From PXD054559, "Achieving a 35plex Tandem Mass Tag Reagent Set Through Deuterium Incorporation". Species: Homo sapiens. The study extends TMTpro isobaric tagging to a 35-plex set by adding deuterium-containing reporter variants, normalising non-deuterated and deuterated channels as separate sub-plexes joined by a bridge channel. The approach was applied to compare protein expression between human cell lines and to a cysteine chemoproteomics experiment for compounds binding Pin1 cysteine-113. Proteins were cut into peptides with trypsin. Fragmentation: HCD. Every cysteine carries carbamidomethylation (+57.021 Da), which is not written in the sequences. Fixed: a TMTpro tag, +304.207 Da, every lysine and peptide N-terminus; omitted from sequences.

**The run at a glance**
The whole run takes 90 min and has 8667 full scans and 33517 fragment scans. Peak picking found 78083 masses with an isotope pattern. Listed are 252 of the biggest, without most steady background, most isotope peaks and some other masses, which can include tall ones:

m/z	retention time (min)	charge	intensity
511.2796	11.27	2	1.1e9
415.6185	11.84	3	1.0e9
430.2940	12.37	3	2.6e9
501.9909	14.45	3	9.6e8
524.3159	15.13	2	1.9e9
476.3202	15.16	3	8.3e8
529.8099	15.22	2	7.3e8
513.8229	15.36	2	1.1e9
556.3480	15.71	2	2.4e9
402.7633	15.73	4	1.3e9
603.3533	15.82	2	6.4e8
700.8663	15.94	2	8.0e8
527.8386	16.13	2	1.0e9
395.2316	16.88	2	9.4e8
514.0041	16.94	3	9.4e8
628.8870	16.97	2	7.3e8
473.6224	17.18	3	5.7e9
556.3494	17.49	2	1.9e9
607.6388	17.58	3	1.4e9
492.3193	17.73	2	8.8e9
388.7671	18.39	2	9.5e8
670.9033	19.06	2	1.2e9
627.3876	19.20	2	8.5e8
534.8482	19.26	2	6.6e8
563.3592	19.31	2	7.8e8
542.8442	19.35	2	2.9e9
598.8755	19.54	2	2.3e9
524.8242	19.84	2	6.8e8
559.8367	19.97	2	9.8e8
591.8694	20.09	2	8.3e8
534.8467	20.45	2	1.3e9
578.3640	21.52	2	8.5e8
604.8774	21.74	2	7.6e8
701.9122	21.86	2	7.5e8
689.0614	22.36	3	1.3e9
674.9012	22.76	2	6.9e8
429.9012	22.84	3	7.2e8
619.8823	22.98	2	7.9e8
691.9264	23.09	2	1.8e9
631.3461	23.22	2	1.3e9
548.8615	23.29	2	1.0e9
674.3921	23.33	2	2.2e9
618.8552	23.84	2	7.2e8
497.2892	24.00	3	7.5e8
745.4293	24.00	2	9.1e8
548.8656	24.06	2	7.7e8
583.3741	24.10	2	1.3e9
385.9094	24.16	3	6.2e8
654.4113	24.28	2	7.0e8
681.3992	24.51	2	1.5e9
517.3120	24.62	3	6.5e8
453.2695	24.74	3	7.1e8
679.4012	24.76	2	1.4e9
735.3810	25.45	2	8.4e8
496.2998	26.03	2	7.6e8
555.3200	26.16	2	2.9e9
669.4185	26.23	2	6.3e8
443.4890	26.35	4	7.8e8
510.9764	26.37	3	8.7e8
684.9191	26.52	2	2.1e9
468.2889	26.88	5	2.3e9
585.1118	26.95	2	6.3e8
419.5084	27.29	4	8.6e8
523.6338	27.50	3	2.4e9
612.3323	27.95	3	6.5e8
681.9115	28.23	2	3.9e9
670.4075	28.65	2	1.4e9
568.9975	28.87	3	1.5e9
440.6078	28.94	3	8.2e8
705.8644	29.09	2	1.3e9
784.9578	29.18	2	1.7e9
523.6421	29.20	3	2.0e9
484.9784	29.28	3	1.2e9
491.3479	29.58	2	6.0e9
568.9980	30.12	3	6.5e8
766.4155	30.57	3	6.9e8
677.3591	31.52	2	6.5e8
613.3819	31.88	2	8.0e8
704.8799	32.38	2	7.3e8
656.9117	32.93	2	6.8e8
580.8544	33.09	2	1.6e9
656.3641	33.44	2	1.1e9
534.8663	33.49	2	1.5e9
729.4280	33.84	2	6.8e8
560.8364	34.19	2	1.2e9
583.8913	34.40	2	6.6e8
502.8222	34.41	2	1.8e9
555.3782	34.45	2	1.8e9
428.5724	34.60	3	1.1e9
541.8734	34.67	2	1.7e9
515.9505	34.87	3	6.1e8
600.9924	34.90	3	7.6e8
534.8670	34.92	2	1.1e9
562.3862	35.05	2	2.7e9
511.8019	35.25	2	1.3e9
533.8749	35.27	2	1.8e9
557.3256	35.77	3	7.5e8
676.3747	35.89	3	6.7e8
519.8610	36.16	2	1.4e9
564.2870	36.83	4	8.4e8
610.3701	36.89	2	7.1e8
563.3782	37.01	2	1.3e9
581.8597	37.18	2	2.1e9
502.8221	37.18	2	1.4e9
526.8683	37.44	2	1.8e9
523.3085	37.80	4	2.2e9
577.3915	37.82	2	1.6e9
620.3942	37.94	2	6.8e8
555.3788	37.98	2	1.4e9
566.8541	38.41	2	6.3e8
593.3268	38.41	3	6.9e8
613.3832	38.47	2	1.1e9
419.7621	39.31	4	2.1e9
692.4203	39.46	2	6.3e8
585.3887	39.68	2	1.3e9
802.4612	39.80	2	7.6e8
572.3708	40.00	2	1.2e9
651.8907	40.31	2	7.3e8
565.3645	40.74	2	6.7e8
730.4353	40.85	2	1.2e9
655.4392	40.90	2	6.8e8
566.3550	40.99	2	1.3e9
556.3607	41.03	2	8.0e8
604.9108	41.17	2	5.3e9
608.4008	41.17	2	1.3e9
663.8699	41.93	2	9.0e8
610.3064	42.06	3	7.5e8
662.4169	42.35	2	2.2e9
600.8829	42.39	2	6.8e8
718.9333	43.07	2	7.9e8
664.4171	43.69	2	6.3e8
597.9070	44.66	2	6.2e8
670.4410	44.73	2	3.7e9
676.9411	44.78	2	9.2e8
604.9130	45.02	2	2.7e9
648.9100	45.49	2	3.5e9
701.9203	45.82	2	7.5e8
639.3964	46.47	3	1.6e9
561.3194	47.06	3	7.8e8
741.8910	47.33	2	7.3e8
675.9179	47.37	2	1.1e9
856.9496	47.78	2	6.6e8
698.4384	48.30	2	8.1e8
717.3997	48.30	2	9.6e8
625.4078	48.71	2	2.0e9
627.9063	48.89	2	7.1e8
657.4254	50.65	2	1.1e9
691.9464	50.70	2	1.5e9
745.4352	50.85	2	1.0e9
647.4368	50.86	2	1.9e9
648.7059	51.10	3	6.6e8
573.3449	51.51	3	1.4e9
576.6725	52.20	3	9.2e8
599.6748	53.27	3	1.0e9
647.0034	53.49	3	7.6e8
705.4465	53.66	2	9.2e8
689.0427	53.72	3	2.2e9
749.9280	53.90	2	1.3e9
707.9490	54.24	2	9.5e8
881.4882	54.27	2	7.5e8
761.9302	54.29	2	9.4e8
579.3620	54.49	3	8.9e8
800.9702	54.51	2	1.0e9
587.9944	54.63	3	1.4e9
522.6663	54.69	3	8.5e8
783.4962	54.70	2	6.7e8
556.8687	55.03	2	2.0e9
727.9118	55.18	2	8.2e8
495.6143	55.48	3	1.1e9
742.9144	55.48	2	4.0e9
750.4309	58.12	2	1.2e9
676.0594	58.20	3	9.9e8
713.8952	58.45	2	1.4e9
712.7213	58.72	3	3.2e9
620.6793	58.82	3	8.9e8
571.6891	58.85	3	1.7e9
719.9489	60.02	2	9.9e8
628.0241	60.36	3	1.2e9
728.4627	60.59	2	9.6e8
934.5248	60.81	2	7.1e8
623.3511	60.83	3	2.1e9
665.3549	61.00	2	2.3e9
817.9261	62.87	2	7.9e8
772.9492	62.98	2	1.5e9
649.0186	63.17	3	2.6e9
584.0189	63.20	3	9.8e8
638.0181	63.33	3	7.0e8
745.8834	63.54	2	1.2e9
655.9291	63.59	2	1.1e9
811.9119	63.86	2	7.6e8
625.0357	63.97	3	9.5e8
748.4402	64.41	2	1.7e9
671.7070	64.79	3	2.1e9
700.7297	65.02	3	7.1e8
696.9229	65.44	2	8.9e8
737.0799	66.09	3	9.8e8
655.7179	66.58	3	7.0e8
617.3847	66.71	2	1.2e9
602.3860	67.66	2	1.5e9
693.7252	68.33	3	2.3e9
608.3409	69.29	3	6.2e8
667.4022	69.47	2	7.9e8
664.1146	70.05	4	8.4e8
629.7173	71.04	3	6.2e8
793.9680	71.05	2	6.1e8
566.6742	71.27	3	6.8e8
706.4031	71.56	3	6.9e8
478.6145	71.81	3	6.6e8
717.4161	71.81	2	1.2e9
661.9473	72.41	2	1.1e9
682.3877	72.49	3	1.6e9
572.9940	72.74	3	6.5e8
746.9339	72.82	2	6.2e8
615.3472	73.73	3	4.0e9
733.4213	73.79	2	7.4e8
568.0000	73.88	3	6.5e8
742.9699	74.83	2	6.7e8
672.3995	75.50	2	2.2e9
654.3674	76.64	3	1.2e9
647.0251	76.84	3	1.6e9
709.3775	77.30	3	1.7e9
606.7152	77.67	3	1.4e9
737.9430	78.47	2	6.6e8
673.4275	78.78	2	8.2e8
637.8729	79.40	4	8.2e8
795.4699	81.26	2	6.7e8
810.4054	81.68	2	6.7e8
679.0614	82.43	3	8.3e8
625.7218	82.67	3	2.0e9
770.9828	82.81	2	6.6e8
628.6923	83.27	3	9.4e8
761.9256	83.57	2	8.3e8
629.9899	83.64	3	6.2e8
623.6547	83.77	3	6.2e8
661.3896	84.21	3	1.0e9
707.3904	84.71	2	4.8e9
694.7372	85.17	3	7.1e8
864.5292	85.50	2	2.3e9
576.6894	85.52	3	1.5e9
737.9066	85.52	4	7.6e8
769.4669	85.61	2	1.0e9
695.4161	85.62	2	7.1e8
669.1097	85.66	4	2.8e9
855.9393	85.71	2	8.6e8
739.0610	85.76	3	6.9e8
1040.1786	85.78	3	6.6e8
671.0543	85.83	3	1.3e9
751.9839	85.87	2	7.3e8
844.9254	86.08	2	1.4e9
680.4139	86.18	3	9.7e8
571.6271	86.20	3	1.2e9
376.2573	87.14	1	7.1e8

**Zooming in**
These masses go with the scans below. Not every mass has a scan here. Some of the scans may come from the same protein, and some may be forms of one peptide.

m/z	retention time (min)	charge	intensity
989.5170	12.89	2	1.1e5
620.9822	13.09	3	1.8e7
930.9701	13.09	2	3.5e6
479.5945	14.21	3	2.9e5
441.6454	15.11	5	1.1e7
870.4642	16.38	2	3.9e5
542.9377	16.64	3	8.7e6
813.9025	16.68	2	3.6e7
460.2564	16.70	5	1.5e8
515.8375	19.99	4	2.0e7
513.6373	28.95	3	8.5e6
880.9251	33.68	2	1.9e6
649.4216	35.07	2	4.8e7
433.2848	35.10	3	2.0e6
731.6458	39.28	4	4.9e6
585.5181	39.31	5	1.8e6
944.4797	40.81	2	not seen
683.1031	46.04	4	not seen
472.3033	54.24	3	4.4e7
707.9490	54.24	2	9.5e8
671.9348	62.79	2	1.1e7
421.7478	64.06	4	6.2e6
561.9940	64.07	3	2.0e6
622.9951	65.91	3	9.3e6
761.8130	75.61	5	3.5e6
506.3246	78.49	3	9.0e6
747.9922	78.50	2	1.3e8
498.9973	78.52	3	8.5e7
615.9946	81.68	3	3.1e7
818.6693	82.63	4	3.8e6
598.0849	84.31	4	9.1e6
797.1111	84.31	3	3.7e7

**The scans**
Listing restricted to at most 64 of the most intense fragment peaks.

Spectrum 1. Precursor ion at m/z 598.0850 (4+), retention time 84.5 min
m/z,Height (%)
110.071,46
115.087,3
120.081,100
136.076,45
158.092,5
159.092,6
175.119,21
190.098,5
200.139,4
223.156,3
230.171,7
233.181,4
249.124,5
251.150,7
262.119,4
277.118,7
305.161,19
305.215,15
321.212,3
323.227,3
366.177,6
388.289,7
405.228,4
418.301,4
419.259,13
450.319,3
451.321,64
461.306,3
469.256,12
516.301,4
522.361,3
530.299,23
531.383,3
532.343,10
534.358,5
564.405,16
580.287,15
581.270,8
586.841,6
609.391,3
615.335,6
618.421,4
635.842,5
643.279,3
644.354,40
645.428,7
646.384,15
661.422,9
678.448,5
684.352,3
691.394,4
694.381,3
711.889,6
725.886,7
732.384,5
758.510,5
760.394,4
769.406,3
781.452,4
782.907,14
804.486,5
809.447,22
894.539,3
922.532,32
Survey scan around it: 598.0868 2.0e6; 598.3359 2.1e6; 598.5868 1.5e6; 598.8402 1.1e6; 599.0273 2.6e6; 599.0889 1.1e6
First choice: NLNYLHLDYNFNLK, near certain, 99%
Matched peaks:
- 110.071: immonium H
- 120.081: immonium F
- 136.076: immonium Y
- 223.156: int(LH-CO)
- 251.150: int(LH)
- 262.119: int(NF)
- 305.215: tag ion
- 366.177: int(HLD)
- 419.259: b1
- 451.321: y1
- 530.299: b6 2+
- 532.343: b2
- 564.405: y2
- 586.841: b7 2+
- 635.842: b8-NH3 2+
- 644.354: b8 2+
- 646.384: b3
- 661.422: y3-NH3
- 678.448: y3
- 725.886: b9 2+
- 781.452: a4
- 782.907: b10 2+
- 809.447: b4
- 894.539: a5
- 922.532: b5

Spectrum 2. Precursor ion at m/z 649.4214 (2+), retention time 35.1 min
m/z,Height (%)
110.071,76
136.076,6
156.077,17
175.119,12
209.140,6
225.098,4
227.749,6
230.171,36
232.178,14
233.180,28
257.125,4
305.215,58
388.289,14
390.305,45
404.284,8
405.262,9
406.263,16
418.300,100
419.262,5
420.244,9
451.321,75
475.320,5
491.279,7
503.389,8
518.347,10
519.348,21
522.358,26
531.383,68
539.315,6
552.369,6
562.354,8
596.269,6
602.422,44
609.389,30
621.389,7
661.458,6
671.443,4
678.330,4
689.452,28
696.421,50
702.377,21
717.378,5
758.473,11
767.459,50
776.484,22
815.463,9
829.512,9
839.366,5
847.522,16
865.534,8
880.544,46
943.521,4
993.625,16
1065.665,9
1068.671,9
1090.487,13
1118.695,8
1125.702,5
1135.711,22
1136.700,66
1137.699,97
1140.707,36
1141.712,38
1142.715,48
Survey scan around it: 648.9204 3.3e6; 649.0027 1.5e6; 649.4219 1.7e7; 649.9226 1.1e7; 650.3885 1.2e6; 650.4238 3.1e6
First choice: LLASSAK, near certain, 99%
Matched peaks:
- 305.215: tag ion
- 390.305: a1
- 418.300: b1
- 451.321: y1
- 503.389: a2
- 522.358: y2
- 531.383: b2
- 602.422: b3
- 609.389: y3
- 661.458: a4
- 671.443: b4-H2O
- 689.452: b4
- 696.421: y4
- 758.473: b5-H2O
- 767.459: y5
- 776.484: b5
- 829.512: b6-H2O
- 847.522: b6
- 880.544: y6

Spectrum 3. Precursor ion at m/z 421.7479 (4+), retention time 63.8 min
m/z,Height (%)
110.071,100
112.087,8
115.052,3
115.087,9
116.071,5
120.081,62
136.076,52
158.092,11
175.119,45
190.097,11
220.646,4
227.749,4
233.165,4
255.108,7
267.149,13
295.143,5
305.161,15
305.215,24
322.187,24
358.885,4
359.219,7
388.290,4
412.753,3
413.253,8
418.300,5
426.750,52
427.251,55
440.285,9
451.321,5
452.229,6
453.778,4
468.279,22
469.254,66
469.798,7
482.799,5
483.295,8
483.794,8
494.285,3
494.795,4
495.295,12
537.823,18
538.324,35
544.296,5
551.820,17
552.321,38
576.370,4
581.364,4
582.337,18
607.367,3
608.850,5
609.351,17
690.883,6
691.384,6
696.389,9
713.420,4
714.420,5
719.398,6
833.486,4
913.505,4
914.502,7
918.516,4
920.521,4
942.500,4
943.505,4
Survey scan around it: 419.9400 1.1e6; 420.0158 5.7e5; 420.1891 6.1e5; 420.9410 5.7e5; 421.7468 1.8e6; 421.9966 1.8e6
First choice: YIDRIHIFFR, near certain, 99%
Matched peaks:
- 110.071: immonium H
- 112.087: immonium R-NH3
- 120.081: immonium F
- 136.076: immonium Y
- 158.092: y1-NH3
- 175.119: y1
- 267.149: int(FF-CO)
- 295.143: int(FF)
- 305.161: y2-NH3
- 305.215: tag ion
- 322.187: y2
- 426.750: b4 2+
- 427.251: b4 2+ isotope
- 440.285: a1
- 452.229: y3-NH3
- 468.279: b1
- 469.254: y3
- 483.295: b5 2+
- 483.794: b5 2+ isotope
- 494.795: y7 2+
- 551.820: b6 2+
- 581.364: b2
- 582.337: y4
- 608.850: y9 2+
- 696.389: b3
- 719.398: y5

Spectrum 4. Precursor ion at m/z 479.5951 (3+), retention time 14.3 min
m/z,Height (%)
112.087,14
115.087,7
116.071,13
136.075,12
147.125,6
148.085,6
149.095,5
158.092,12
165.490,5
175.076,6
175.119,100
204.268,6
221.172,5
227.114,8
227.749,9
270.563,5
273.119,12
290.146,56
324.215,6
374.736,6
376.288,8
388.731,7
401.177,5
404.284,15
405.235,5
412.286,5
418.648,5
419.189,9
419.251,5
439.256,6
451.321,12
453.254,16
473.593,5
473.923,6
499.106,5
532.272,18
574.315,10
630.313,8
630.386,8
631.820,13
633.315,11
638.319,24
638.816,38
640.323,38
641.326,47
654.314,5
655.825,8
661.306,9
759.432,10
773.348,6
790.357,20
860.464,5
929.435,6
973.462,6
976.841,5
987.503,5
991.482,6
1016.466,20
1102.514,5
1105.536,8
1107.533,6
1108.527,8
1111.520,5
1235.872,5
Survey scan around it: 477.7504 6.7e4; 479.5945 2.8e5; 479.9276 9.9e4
First choice: VSREELEDR, near certain, 99%
Matched peaks:
- 112.087: immonium R-NH3
- 158.092: y1-NH3
- 175.119: y1
- 273.119: y2-NH3
- 290.146: y2
- 324.215: b3 2+
- 376.288: a1
- 388.731: b4 2+
- 401.177: y3-H2O
- 404.284: b1
- 419.189: y3
- 453.254: b5 2+
- 473.593: parent-H2O 3+
- 473.923: parent-NH3 3+
- 532.272: y4
- 574.315: b7 2+
- 630.386: b3-NH3
- 661.306: y5
- 759.432: b4-NH3
- 790.357: y6
- 929.435: y7-NH3
- 1016.466: y8-NH3

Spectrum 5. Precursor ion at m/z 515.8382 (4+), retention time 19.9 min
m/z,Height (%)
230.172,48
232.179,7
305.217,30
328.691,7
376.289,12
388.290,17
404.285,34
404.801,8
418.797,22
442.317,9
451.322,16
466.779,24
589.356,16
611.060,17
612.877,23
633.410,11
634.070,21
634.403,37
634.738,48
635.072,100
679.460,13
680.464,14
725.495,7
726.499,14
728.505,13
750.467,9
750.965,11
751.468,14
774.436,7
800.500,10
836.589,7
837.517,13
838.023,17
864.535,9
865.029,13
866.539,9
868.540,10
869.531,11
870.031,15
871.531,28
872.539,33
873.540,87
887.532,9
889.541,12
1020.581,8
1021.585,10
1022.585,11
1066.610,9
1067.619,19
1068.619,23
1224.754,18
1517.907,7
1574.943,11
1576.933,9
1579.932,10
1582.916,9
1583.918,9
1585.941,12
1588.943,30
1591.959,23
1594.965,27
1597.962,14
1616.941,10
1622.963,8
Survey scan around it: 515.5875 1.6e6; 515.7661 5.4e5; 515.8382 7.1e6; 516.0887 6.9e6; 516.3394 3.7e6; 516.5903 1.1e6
First choice: VKPEDKK, very likely, 90%
Matched peaks:
- 305.217: tag ion
- 376.289: a1
- 404.285: b1
- 418.797: b2 2+
- 442.317: y2 2+
- 451.322: y1
- 589.356: b5 2+
- 612.877: y5 2+
- 836.589: b2
- 1224.754: y5

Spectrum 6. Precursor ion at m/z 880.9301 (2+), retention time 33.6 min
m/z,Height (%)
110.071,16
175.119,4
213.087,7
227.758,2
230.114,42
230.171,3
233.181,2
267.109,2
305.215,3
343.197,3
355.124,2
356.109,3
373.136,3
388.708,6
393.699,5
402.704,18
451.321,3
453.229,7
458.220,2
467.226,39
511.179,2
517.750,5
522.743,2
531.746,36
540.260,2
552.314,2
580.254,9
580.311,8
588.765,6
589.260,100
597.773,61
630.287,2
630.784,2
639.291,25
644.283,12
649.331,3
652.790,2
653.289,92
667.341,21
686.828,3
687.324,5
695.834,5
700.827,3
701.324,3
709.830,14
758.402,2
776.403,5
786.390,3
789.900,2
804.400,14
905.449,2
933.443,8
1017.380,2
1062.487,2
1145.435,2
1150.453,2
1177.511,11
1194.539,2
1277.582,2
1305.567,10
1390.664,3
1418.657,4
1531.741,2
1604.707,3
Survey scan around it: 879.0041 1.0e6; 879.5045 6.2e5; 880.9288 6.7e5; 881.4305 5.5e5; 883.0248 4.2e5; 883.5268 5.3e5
First choice: SGMSHEEDQLIPN, near certain, 99%
Matched peaks:
- 110.071: immonium H
- 213.087: y2-NH3
- 230.114: y2
- 267.109: int(HE)
- 305.215: tag ion
- 343.197: y3
- 355.124: int(EDQ-H2O)
- 373.136: int(EDQ)
- 458.220: b6-H2O 2+
- 467.226: b6 2+
- 511.179: int(HEED)
- 522.743: b7-H2O 2+
- 531.746: b7 2+
- 552.314: a3
- 580.254: b8-H2O 2+
- 580.311: b3
- 589.260: b8 2+
- 644.283: b9-H2O 2+
- 649.331: b4-H2O
- 653.289: b9 2+
- 667.341: b4
- 700.827: b10-H2O 2+
- 701.324: b10-NH3 2+
- 709.830: b10 2+
- 776.403: a5
- 786.390: b5-H2O
- 804.400: b5
- 905.449: a6
- 933.443: b6
- 1062.487: b7
- 1177.511: b8
- 1277.582: a9
- 1305.567: b9
- 1390.664: a10
- 1418.657: b10
- 1531.741: b11

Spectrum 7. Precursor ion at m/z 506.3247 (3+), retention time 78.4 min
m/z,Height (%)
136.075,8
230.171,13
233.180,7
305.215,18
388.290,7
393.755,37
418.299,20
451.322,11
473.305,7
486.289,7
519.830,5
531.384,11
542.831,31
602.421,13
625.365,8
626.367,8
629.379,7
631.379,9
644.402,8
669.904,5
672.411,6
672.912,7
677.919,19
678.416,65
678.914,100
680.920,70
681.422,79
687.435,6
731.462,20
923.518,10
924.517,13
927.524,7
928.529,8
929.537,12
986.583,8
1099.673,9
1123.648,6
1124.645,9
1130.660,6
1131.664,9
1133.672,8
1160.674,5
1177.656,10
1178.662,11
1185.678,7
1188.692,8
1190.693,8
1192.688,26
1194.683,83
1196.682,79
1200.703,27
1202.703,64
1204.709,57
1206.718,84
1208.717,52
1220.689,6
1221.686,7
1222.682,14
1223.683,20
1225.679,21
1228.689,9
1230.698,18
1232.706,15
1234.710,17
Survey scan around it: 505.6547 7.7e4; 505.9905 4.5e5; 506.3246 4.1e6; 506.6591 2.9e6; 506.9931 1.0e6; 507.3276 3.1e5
First choice: no peptide assigned

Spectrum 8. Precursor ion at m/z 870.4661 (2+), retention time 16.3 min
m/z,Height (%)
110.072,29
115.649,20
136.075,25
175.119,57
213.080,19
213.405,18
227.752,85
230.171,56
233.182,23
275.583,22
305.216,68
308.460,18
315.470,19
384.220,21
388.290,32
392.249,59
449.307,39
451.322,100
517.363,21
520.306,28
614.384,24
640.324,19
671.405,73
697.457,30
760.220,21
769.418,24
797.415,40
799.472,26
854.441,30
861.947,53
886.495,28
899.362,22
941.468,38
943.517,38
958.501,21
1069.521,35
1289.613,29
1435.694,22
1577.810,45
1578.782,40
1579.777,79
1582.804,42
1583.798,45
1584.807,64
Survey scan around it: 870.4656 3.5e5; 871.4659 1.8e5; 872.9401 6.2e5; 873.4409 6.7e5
First choice: SQGGYGSQGYK, near certain, 99%
Matched peaks:
- 136.075: immonium Y
- 305.216: tag ion
- 392.249: b1
- 451.322: y1
- 520.306: b2
- 614.384: y2
- 671.405: y3
- 769.418: a5
- 797.415: b5
- 799.472: y4
- 854.441: b6
- 861.947: parent-NH3 2+
- 886.495: y5
- 941.468: b7
- 943.517: y6
- 1069.521: b8
- 1289.613: b10

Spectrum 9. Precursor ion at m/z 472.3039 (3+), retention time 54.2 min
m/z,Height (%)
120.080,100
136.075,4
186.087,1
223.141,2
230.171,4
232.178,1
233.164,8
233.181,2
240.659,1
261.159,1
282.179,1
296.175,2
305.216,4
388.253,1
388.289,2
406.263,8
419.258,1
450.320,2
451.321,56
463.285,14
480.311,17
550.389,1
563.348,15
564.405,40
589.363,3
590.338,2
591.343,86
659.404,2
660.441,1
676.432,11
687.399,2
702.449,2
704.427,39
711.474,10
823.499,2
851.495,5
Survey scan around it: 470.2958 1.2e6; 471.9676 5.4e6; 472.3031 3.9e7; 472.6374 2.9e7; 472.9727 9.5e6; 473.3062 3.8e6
First choice: TGQLFLK, near certain, 99%
Matched peaks:
- 120.080: immonium F
- 186.087: int(GQ)
- 233.164: int(LF-CO)
- 261.159: int(LF)
- 305.216: tag ion
- 406.263: b1
- 451.321: y1
- 463.285: b2
- 563.348: a3
- 564.405: y2
- 591.343: b3
- 676.432: a4
- 687.399: b4-NH3
- 704.427: b4
- 711.474: y3
- 823.499: a5
- 851.495: b5

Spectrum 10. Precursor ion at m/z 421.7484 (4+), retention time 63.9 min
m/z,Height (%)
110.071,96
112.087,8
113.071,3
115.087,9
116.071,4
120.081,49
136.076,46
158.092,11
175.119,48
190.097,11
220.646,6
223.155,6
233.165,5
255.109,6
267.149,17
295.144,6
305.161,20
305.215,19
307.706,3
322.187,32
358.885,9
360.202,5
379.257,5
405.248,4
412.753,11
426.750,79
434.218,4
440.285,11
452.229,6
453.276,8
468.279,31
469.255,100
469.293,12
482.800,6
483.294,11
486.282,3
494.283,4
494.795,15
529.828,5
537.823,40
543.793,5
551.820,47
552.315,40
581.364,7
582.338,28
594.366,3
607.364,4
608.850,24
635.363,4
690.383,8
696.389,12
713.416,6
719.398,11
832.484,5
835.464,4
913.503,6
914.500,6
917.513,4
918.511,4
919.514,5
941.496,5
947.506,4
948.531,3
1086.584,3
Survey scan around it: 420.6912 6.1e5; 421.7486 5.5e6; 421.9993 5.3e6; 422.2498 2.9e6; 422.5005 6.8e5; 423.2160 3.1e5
The same precursor as scan 3 and at about the same time. Recurring here: that scan's b6 2+, y1, y2, y3, y4, y5, y7 2+ and y9 2+.
First choice: YIDRIHIFFR, near certain, 99%
Matched peaks:
- 110.071: immonium H
- 112.087: immonium R-NH3
- 120.081: immonium F
- 136.076: immonium Y
- 158.092: y1-NH3
- 175.119: y1
- 267.149: int(FF-CO)
- 295.144: int(FF)
- 305.161: y2-NH3
- 305.215: tag ion
- 322.187: y2
- 360.202: y5 2+
- 426.750: b4 2+
- 440.285: a1
- 452.229: y3-NH3
- 468.279: b1
- 469.255: y3
- 483.294: b5 2+
- 486.282: y7-NH3 2+
- 494.795: y7 2+
- 543.793: y8-NH3 2+
- 551.820: b6 2+
- 552.315: y8 2+
- 581.364: b2
- 582.338: y4
- 608.850: y9 2+
- 696.389: b3
- 719.398: y5
- 832.484: y6
- 835.464: b4-NH3
- 1086.584: y8-NH3

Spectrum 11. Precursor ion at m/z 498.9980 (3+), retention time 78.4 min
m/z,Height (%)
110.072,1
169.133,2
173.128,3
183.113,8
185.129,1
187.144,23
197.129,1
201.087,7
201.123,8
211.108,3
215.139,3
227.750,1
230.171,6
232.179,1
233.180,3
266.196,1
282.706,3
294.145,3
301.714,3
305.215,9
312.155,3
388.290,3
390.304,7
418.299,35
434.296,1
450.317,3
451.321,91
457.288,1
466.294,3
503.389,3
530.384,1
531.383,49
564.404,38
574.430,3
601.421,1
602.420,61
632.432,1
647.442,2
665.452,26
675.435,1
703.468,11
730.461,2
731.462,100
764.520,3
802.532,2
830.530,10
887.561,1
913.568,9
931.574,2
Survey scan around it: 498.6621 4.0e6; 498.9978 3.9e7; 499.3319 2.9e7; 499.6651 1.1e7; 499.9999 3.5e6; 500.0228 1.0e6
First choice: LLAEVTLK, near certain, 99%
Matched peaks:
- 173.128: int(VT-CO)
- 183.113: int(VT-H2O)
- 185.129: int(LA)
- 187.144: int(TL-CO)
- 197.129: int(TL-H2O)
- 201.087: int(AE)
- 201.123: int(VT)
- 215.139: int(TL)
- 282.706: y2 2+
- 305.215: tag ion
- 390.304: a1
- 418.299: b1
- 434.296: y1-NH3
- 451.321: y1
- 503.389: a2
- 531.383: b2
- 564.404: y2
- 574.430: a3
- 602.420: b3
- 647.442: y3-H2O
- 665.452: y3
- 703.468: a4
- 731.462: b4
- 764.520: y4
- 802.532: a5
- 830.530: b5
- 913.568: b6-H2O
- 931.574: b6

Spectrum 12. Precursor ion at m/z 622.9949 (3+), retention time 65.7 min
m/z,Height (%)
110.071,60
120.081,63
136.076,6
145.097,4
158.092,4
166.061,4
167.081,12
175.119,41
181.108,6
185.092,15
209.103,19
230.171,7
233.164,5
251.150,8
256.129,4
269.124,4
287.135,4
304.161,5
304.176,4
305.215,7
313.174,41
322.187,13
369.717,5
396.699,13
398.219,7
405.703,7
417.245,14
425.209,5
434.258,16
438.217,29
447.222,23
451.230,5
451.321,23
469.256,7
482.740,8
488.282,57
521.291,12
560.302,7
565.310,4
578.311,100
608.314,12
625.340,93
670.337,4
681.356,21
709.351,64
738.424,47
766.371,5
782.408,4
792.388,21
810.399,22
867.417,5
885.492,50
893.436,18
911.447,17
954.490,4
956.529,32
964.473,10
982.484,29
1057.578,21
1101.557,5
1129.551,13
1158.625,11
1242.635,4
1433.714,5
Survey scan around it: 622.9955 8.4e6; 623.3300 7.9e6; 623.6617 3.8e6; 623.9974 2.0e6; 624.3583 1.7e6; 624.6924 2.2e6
First choice: ESGMTTAFIHALER, near certain, 99%
Matched peaks:
- 110.071: immonium H
- 120.081: immonium F
- 158.092: y1-NH3
- 175.119: y1
- 181.108: int(HA-CO)
- 209.103: int(HA)
- 251.150: int(IH)
- 287.135: y2-NH3
- 304.161: y2
- 305.215: tag ion
- 313.174: y5 2+
- 322.187: int(IHA)
- 369.717: y6 2+
- 398.219: int(FIH)
- 417.245: y3
- 434.258: b1
- 451.230: int(HALE)
- 469.256: int(AFIH)
- 488.282: y4
- 521.291: b2
- 560.302: b3-H2O
- 578.311: b3
- 608.314: y5-NH3
- 625.340: y5
- 681.356: a4
- 709.351: b4
- 738.424: y6
- 782.408: b12 2+
- 792.388: b5-H2O
- 810.399: b5
- 885.492: y7
- 893.436: b6-H2O
- 911.447: b6
- 954.490: a7
- 956.529: y8
- 964.473: b7-H2O
- 982.484: b7
- 1057.578: y9
- 1101.557: a8
- 1129.551: b8
- 1158.625: y10
- 1242.635: b9
- 1433.714: y13

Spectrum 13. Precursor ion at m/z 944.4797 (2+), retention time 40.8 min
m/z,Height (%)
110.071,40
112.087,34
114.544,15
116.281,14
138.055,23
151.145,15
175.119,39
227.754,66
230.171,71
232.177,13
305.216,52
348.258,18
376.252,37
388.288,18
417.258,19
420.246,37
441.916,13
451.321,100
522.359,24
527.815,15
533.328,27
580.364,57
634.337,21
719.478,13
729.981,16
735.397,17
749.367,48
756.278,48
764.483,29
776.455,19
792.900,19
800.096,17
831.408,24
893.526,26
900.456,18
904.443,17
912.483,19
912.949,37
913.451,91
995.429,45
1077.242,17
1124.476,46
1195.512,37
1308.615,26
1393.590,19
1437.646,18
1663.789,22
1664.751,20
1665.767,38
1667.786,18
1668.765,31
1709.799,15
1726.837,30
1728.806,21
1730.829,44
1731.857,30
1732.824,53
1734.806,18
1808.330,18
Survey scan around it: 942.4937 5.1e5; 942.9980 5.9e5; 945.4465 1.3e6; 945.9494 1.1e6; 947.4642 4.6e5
First choice: AEEDMDEAIEK, near certain, 99%
Matched peaks:
- 305.216: tag ion
- 348.258: a1
- 376.252: b1
- 451.321: y1
- 580.364: y2
- 634.337: b3
- 749.367: b4
- 764.483: y4
- 893.526: y5
- 995.429: b6
- 1124.476: b7
- 1195.512: b8
- 1437.646: b10

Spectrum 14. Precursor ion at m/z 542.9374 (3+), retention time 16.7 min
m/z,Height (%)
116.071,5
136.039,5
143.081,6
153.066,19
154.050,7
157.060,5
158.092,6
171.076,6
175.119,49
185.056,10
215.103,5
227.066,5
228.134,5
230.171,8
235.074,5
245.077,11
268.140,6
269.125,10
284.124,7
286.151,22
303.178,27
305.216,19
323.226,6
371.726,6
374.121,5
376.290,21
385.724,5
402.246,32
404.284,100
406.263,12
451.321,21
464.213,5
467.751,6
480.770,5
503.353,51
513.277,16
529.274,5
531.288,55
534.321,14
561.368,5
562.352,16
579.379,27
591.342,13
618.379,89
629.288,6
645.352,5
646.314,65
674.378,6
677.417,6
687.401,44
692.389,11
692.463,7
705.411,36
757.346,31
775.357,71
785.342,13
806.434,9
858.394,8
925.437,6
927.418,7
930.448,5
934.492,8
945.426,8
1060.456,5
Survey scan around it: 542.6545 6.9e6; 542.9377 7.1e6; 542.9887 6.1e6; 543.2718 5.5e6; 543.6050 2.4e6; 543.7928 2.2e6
First choice: VVDSM(+15.99)EDEVQR, near certain, 99%
Matched peaks:
- 158.092: y1-NH3
- 175.119: y1
- 215.103: int(VD)
- 227.066: int(ED-H2O)
- 228.134: int(VQ)
- 235.074: int(SM(+15.99))
- 245.077: int(ED)
- 286.151: y2-NH3
- 303.178: y2
- 305.216: tag ion
- 374.121: int(EDE)
- 376.290: a1
- 402.246: y3
- 404.284: b1
- 503.353: b2
- 513.277: y4-H2O
- 531.288: y4
- 618.379: b3
- 629.288: y5-NH3
- 646.314: y5
- 677.417: a4
- 687.401: b4-H2O
- 705.411: b4
- 757.346: y6-H2O
- 775.357: y6
- 858.394: y7-CH4SO
- 945.426: y8-CH4SO
- 1060.456: y9-CH4SO

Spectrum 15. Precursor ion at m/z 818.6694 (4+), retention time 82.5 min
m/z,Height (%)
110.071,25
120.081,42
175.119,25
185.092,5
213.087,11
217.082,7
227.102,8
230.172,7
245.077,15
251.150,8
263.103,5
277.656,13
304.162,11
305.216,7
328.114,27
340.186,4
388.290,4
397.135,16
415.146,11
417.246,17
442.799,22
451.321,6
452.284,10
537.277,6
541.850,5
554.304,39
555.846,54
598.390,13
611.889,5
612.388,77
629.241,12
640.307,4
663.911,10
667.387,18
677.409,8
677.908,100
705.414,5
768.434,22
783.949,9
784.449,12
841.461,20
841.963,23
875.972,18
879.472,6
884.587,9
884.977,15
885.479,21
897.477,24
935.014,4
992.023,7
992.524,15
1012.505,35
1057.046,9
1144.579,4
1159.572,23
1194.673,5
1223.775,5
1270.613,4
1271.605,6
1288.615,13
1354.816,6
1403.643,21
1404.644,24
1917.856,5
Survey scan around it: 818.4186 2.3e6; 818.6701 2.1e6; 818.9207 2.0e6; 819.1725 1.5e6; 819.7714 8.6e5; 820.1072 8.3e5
First choice: FKPEIMPDDSVDEFDETIHLER as its M+1 isotope, near certain, 99%
Matched peaks:
- 110.071: immonium H
- 120.081: immonium F
- 175.119: y1
- 185.092: int(PD-CO)
- 213.087: int(PD)
- 217.082: int(DE-CO)
- 227.102: int(PE)
- 245.077: int(DE)
- 251.150: int(IH)
- 263.103: int(FD)
- 277.656: y4 2+
- 304.162: y2
- 305.216: tag ion
- 328.114: int(PDD)
- 340.186: int(PEI)
- 415.146: int(PDDS)
- 417.246: y3
- 442.799: b2 2+
- 452.284: b1
- 537.277: y4-NH3
- 554.304: y4
- 555.846: b4 2+
- 612.388: b5 2+
- 629.241: int(PDDSVD)
- 667.387: y5
- 677.908: b6 2+
- 768.434: y6
- 783.949: b8 2+
- 784.449: b8 2+ isotope
- 841.461: b9 2+
- 841.963: b9 2+ isotope
- 875.972: b10-H2O 2+
- 879.472: y7-H2O
- 884.587: b2
- 884.977: b10 2+
- 885.479: b10 2+ isotope
- 897.477: y7
- 992.023: b12 2+
- 992.524: b12 2+ isotope
- 1012.505: y8
- 1159.572: y9
- 1223.775: b5
- 1270.613: y10-H2O
- 1271.605: y10-NH3
- 1288.615: y10
- 1354.816: b6
- 1403.643: y11
- 1404.644: y11 isotope

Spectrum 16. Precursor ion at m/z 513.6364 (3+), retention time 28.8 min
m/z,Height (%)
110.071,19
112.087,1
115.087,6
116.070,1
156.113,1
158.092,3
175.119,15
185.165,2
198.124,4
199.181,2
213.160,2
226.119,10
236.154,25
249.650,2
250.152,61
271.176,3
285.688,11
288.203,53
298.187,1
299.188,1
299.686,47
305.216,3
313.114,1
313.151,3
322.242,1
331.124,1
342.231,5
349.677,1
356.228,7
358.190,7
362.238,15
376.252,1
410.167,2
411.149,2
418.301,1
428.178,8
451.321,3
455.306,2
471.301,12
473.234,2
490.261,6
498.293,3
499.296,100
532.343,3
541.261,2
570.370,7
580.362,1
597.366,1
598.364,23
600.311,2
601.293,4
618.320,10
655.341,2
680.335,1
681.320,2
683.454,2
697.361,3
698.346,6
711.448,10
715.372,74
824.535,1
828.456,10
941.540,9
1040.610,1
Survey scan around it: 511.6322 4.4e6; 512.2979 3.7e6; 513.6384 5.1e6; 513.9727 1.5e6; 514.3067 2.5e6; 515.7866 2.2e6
First choice: GHVLIPQSDLR, near certain, 99%
Matched peaks:
- 110.071: immonium H
- 112.087: immonium R-NH3
- 158.092: y1-NH3
- 175.119: y1
- 185.165: int(VL-CO)
- 198.124: int(PQ-CO)
- 213.160: int(VL)
- 226.119: int(PQ)
- 250.152: b2 2+
- 271.176: y2-NH3
- 288.203: y2
- 299.686: b3 2+
- 305.216: tag ion
- 313.114: int(QSD-H2O)
- 313.151: int(PQS)
- 331.124: int(QSD)
- 349.677: y6-NH3 2+
- 356.228: b4 2+
- 358.190: y6 2+
- 362.238: b1
- 428.178: int(PQSD)
- 471.301: a2
- 473.234: y4-NH3
- 490.261: y4
- 499.296: b2
- 541.261: int(PQSDL)
- 570.370: a3
- 598.364: b3
- 600.311: y5-H2O
- 601.293: y5-NH3
- 618.320: y5
- 683.454: a4
- 697.361: y6-H2O
- 698.346: y6-NH3
- 711.448: b4
- 715.372: y6
- 824.535: b5
- 828.456: y7
- 941.540: y8
- 1040.610: y9

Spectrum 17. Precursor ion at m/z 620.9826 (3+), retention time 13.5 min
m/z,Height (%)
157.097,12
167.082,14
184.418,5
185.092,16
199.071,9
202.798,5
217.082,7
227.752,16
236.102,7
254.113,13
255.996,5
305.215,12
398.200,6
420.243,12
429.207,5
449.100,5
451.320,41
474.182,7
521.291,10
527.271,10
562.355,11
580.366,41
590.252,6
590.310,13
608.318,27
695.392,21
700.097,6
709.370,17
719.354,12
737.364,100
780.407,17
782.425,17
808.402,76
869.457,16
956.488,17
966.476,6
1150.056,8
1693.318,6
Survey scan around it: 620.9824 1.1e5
First choice: DTSEAPSSSDEK, near certain, 99%
Matched peaks:
- 157.097: int(PS-CO)
- 167.082: int(PS-H2O)
- 185.092: int(PS)
- 199.071: int(SE-H2O)
- 217.082: int(SE)
- 305.215: tag ion
- 420.243: b1
- 451.320: y1
- 474.182: int(PSSSD)
- 521.291: b2
- 527.271: y7 2+
- 562.355: y2-H2O
- 580.366: y2
- 590.310: b3-H2O
- 608.318: b3
- 695.392: y3
- 709.370: a4
- 719.354: b4-H2O
- 737.364: b4
- 780.407: a5
- 782.425: y4
- 808.402: b5
- 869.457: y5
- 956.488: y6

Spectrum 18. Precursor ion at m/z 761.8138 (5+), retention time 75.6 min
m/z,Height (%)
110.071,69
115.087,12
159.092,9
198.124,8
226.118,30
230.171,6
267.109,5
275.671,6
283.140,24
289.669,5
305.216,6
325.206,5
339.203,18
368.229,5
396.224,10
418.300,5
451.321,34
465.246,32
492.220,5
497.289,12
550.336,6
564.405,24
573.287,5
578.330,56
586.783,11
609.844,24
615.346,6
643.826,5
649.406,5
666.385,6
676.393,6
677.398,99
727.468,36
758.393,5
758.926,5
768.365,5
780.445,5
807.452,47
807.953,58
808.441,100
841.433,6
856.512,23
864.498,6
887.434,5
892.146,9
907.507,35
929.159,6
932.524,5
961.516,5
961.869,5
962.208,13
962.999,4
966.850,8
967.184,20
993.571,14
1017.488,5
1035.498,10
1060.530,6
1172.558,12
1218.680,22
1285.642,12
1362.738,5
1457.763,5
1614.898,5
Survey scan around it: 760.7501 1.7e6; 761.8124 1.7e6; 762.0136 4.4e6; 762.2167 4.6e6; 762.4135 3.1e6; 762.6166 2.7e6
First choice: CIVMVPQWGTHQTVHLPGQLPQHEYLK, near certain, 99%
Matched peaks:
- 110.071: immonium H
- 159.092: immonium W
- 198.124: int(PQ-CO)
- 226.118: int(PQ)
- 267.109: int(HE)
- 283.140: int(PGQ)
- 305.216: tag ion
- 339.203: int(QLP)
- 396.224: int(LPGQ)
- 451.321: y1
- 465.246: b1
- 492.220: int(PQHE)
- 497.289: y5 2+
- 550.336: a2
- 564.405: y2
- 578.330: b2
- 609.844: y7 2+
- 649.406: a3
- 666.385: y8 2+
- 677.398: b3
- 727.468: y3
- 758.926: y10 2+
- 768.365: int(PQHEYL)
- 780.445: a4
- 807.452: y11 2+
- 807.953: y11 2+ isotope
- 808.441: b4
- 856.512: y4
- 907.507: b5
- 932.524: y13 2+
- 962.999: b14-NH3 2+
- 966.850: y22 3+
- 967.184: y22 3+ isotope
- 993.571: y5
- 1218.680: y7

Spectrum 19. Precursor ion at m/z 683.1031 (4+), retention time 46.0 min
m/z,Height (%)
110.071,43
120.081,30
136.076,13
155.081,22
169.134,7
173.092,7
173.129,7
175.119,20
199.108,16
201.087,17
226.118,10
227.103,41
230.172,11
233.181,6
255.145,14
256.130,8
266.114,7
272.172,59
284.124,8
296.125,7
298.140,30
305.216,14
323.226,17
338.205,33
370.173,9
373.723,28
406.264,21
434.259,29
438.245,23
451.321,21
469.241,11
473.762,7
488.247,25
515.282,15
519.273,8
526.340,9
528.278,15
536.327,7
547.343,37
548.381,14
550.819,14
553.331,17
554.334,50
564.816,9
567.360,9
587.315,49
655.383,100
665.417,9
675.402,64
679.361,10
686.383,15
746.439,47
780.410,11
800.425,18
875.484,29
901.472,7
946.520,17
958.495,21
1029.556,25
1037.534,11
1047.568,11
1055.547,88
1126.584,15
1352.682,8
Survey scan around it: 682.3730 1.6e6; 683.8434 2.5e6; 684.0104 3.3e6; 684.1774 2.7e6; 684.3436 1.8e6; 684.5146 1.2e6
First choice: ELQAEATVSGSPEAPGTNVVSEPR, near certain, 99%
Matched peaks:
- 155.081: int(PG)
- 173.092: int(AT)
- 175.119: y1
- 199.108: int(PE-CO)
- 201.087: int(AE)
- 226.118: int(APG)
- 227.103: int(PE)
- 255.145: y2-NH3
- 256.130: int(PGT)
- 272.172: y2
- 298.140: int(PEA)
- 305.216: tag ion
- 370.173: int(PGTN)
- 406.264: a1
- 434.259: b1
- 469.241: int(PGTNV)
- 488.247: y4
- 519.273: y10-H2O 2+
- 528.278: y10 2+
- 547.343: b2
- 587.315: y5
- 675.402: b3
- 686.383: y6
- 746.439: b4
- 800.425: y7
- 875.484: b5
- 901.472: y8
- 946.520: b6
- 958.495: y9
- 1029.556: b7-H2O
- 1037.534: y10-H2O
- 1047.568: b7
- 1055.547: y10
- 1126.584: y11
- 1352.682: y13

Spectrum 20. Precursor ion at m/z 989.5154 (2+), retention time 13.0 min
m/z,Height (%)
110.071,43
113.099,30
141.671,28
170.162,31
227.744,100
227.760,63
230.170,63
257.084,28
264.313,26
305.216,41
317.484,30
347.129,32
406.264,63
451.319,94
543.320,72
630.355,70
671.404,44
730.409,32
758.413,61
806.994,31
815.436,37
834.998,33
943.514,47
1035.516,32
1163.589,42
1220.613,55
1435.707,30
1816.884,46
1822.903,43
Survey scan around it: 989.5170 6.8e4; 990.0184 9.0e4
Against scan 8, the neutral mass is about 238.10 Da heavier. Shared peaks include that scan's y1, y3 and y6. Moved by the same mass: scan 8's b1 to 630.355 (b3 here), b2 to 758.413 (b4 here), b5 to 1035.516 (b7 here).
First choice: THSQGGYGSQGYK, near certain, 99%
Matched peaks:
- 110.071: immonium H
- 305.216: tag ion
- 406.264: b1
- 451.319: y1
- 543.320: b2
- 630.355: b3
- 671.404: y3
- 758.413: b4
- 815.436: b5
- 943.514: y6
- 1035.516: b7
- 1163.589: y8
- 1220.613: y9
- 1435.707: y11

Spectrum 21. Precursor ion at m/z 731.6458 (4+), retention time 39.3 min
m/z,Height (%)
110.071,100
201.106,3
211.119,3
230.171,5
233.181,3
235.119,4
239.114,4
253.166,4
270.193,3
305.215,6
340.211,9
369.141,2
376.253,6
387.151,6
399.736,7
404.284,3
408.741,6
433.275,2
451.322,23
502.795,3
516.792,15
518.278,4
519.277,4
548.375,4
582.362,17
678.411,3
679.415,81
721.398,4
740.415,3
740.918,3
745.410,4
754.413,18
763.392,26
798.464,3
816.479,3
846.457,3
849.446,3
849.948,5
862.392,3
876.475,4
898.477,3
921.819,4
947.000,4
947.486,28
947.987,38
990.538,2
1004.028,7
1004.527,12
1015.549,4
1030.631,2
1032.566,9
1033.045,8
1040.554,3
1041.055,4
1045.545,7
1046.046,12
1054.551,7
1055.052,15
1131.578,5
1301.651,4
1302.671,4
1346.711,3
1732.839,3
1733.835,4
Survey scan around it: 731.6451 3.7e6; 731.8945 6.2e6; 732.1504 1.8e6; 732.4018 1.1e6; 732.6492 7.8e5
First choice: ATGNDLRPPPPSPSSDLTHPMK, near certain, 99%
Matched peaks:
- 110.071: immonium H
- 211.119: int(TH-CO)
- 235.119: int(HP)
- 239.114: int(TH)
- 270.193: int(LR)
- 305.215: tag ion
- 340.211: y3 2+
- 376.253: b1
- 387.151: int(PSSD)
- 408.741: y4 2+
- 451.322: y1
- 516.792: b7 2+
- 582.362: y2
- 679.415: y3
- 745.410: b12-H2O 2+
- 754.413: b12 2+
- 763.392: b5
- 798.464: y4-H2O
- 816.479: y4
- 846.457: b14 2+
- 849.446: y13 2+
- 849.948: y13 2+ isotope
- 876.475: b6
- 947.486: b16 2+
- 947.987: b16 2+ isotope
- 1004.028: b17 2+
- 1004.527: b17 2+ isotope
- 1015.549: b7-NH3
- 1045.545: b18-H2O 2+
- 1046.046: b18-NH3 2+
- 1054.551: b18 2+
- 1055.052: b18 2+ isotope
- 1302.671: y9-NH3

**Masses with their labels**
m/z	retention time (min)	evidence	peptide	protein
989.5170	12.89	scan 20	THSQGGYGSQGYK	FARSA
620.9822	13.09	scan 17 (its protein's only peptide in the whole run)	DTSEAPSSSDEK	TRIM33 (rests on one peptide)
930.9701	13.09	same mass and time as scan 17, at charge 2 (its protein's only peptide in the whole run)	DTSEAPSSSDEK	TRIM33 (rests on one peptide)
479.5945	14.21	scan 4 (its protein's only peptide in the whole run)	VSREELEDR	RPGRIP1L (rests on one peptide)
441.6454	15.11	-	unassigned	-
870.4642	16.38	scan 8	SQGGYGSQGYK	FARSA
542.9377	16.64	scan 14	VVDSM(+15.99)EDEVQR	FARSA
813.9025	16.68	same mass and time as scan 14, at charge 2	VVDSM(+15.99)EDEVQR	FARSA
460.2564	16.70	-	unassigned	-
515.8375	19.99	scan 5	VKPEDKK	MAP1B
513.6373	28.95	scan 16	GHVLIPQSDLR	PRPF8
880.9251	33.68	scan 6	SGMSHEEDQLIPN	PRPF8
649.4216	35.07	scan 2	LLASSAK	USP36
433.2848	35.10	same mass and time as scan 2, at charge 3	LLASSAK	USP36
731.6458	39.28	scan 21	ATGNDLRPPPPSPSSDLTHPMK	USP36
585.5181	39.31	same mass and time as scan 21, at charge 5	ATGNDLRPPPPSPSSDLTHPMK	USP36
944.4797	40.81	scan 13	AEEDMDEAIEK	MAP1B
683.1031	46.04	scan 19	ELQAEATVSGSPEAPGTNVVSEPR	UBXN6
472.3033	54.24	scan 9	TGQLFLK	PRPF8
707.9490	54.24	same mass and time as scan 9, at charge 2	TGQLFLK	PRPF8
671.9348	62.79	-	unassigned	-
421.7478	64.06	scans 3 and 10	YIDRIHIFFR	PRPF8
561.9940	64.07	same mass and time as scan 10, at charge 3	YIDRIHIFFR	PRPF8
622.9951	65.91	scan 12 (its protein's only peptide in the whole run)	ESGMTTAFIHALER	DENND4C (rests on one peptide)
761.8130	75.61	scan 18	CIVMVPQWGTHQTVHLPGQLPQHEYLK	PRPF8
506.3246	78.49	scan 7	unassigned	-
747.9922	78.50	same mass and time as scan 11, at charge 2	LLAEVTLK	FARSA
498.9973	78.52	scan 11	LLAEVTLK	FARSA
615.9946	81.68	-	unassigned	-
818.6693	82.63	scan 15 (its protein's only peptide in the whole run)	FKPEIMPDDSVDEFDETIHLER as its M+1 isotope	RPGRIP1L (rests on one peptide)
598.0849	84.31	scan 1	NLNYLHLDYNFNLK	PRPF8
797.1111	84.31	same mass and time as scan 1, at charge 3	NLNYLHLDYNFNLK	PRPF8

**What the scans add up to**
- Scans 1, 3, 6, 9, 10, 16 and 18: 6 peptides of Pre-mRNA-processing-splicing factor 8 (PRPF8, Q6P2Q9). These scans cover residues 512-525, 1091-1100, 1331-1341, 1355-1367, 1814-1820 and 2144-2170 of its 2335 residues.
- Scans 2 and 21: 2 peptides of Ubiquitin carboxyl-terminal hydrolase 36 (USP36, Q9P275). These scans cover residues 27-33 and 702-723 of its 1123 residues.
- Scans 4 and 15: 2 peptides of Protein fantom (RPGRIP1L, Q68CZ1). These scans cover residues 45-53 and 581-602 of its 1315 residues.
- Scans 5 and 13: 2 peptides of Microtubule-associated protein 1B (MAP1B, P46821). These scans cover residues 644-650 and 1000-1010 of its 2468 residues.
- Scans 8, 11, 14 and 20: 4 peptides of Phenylalanine--tRNA ligase alpha subunit (FARSA, Q9Y285). These scans cover residues 128-138, 164-171 and 299-311 of its 508 residues.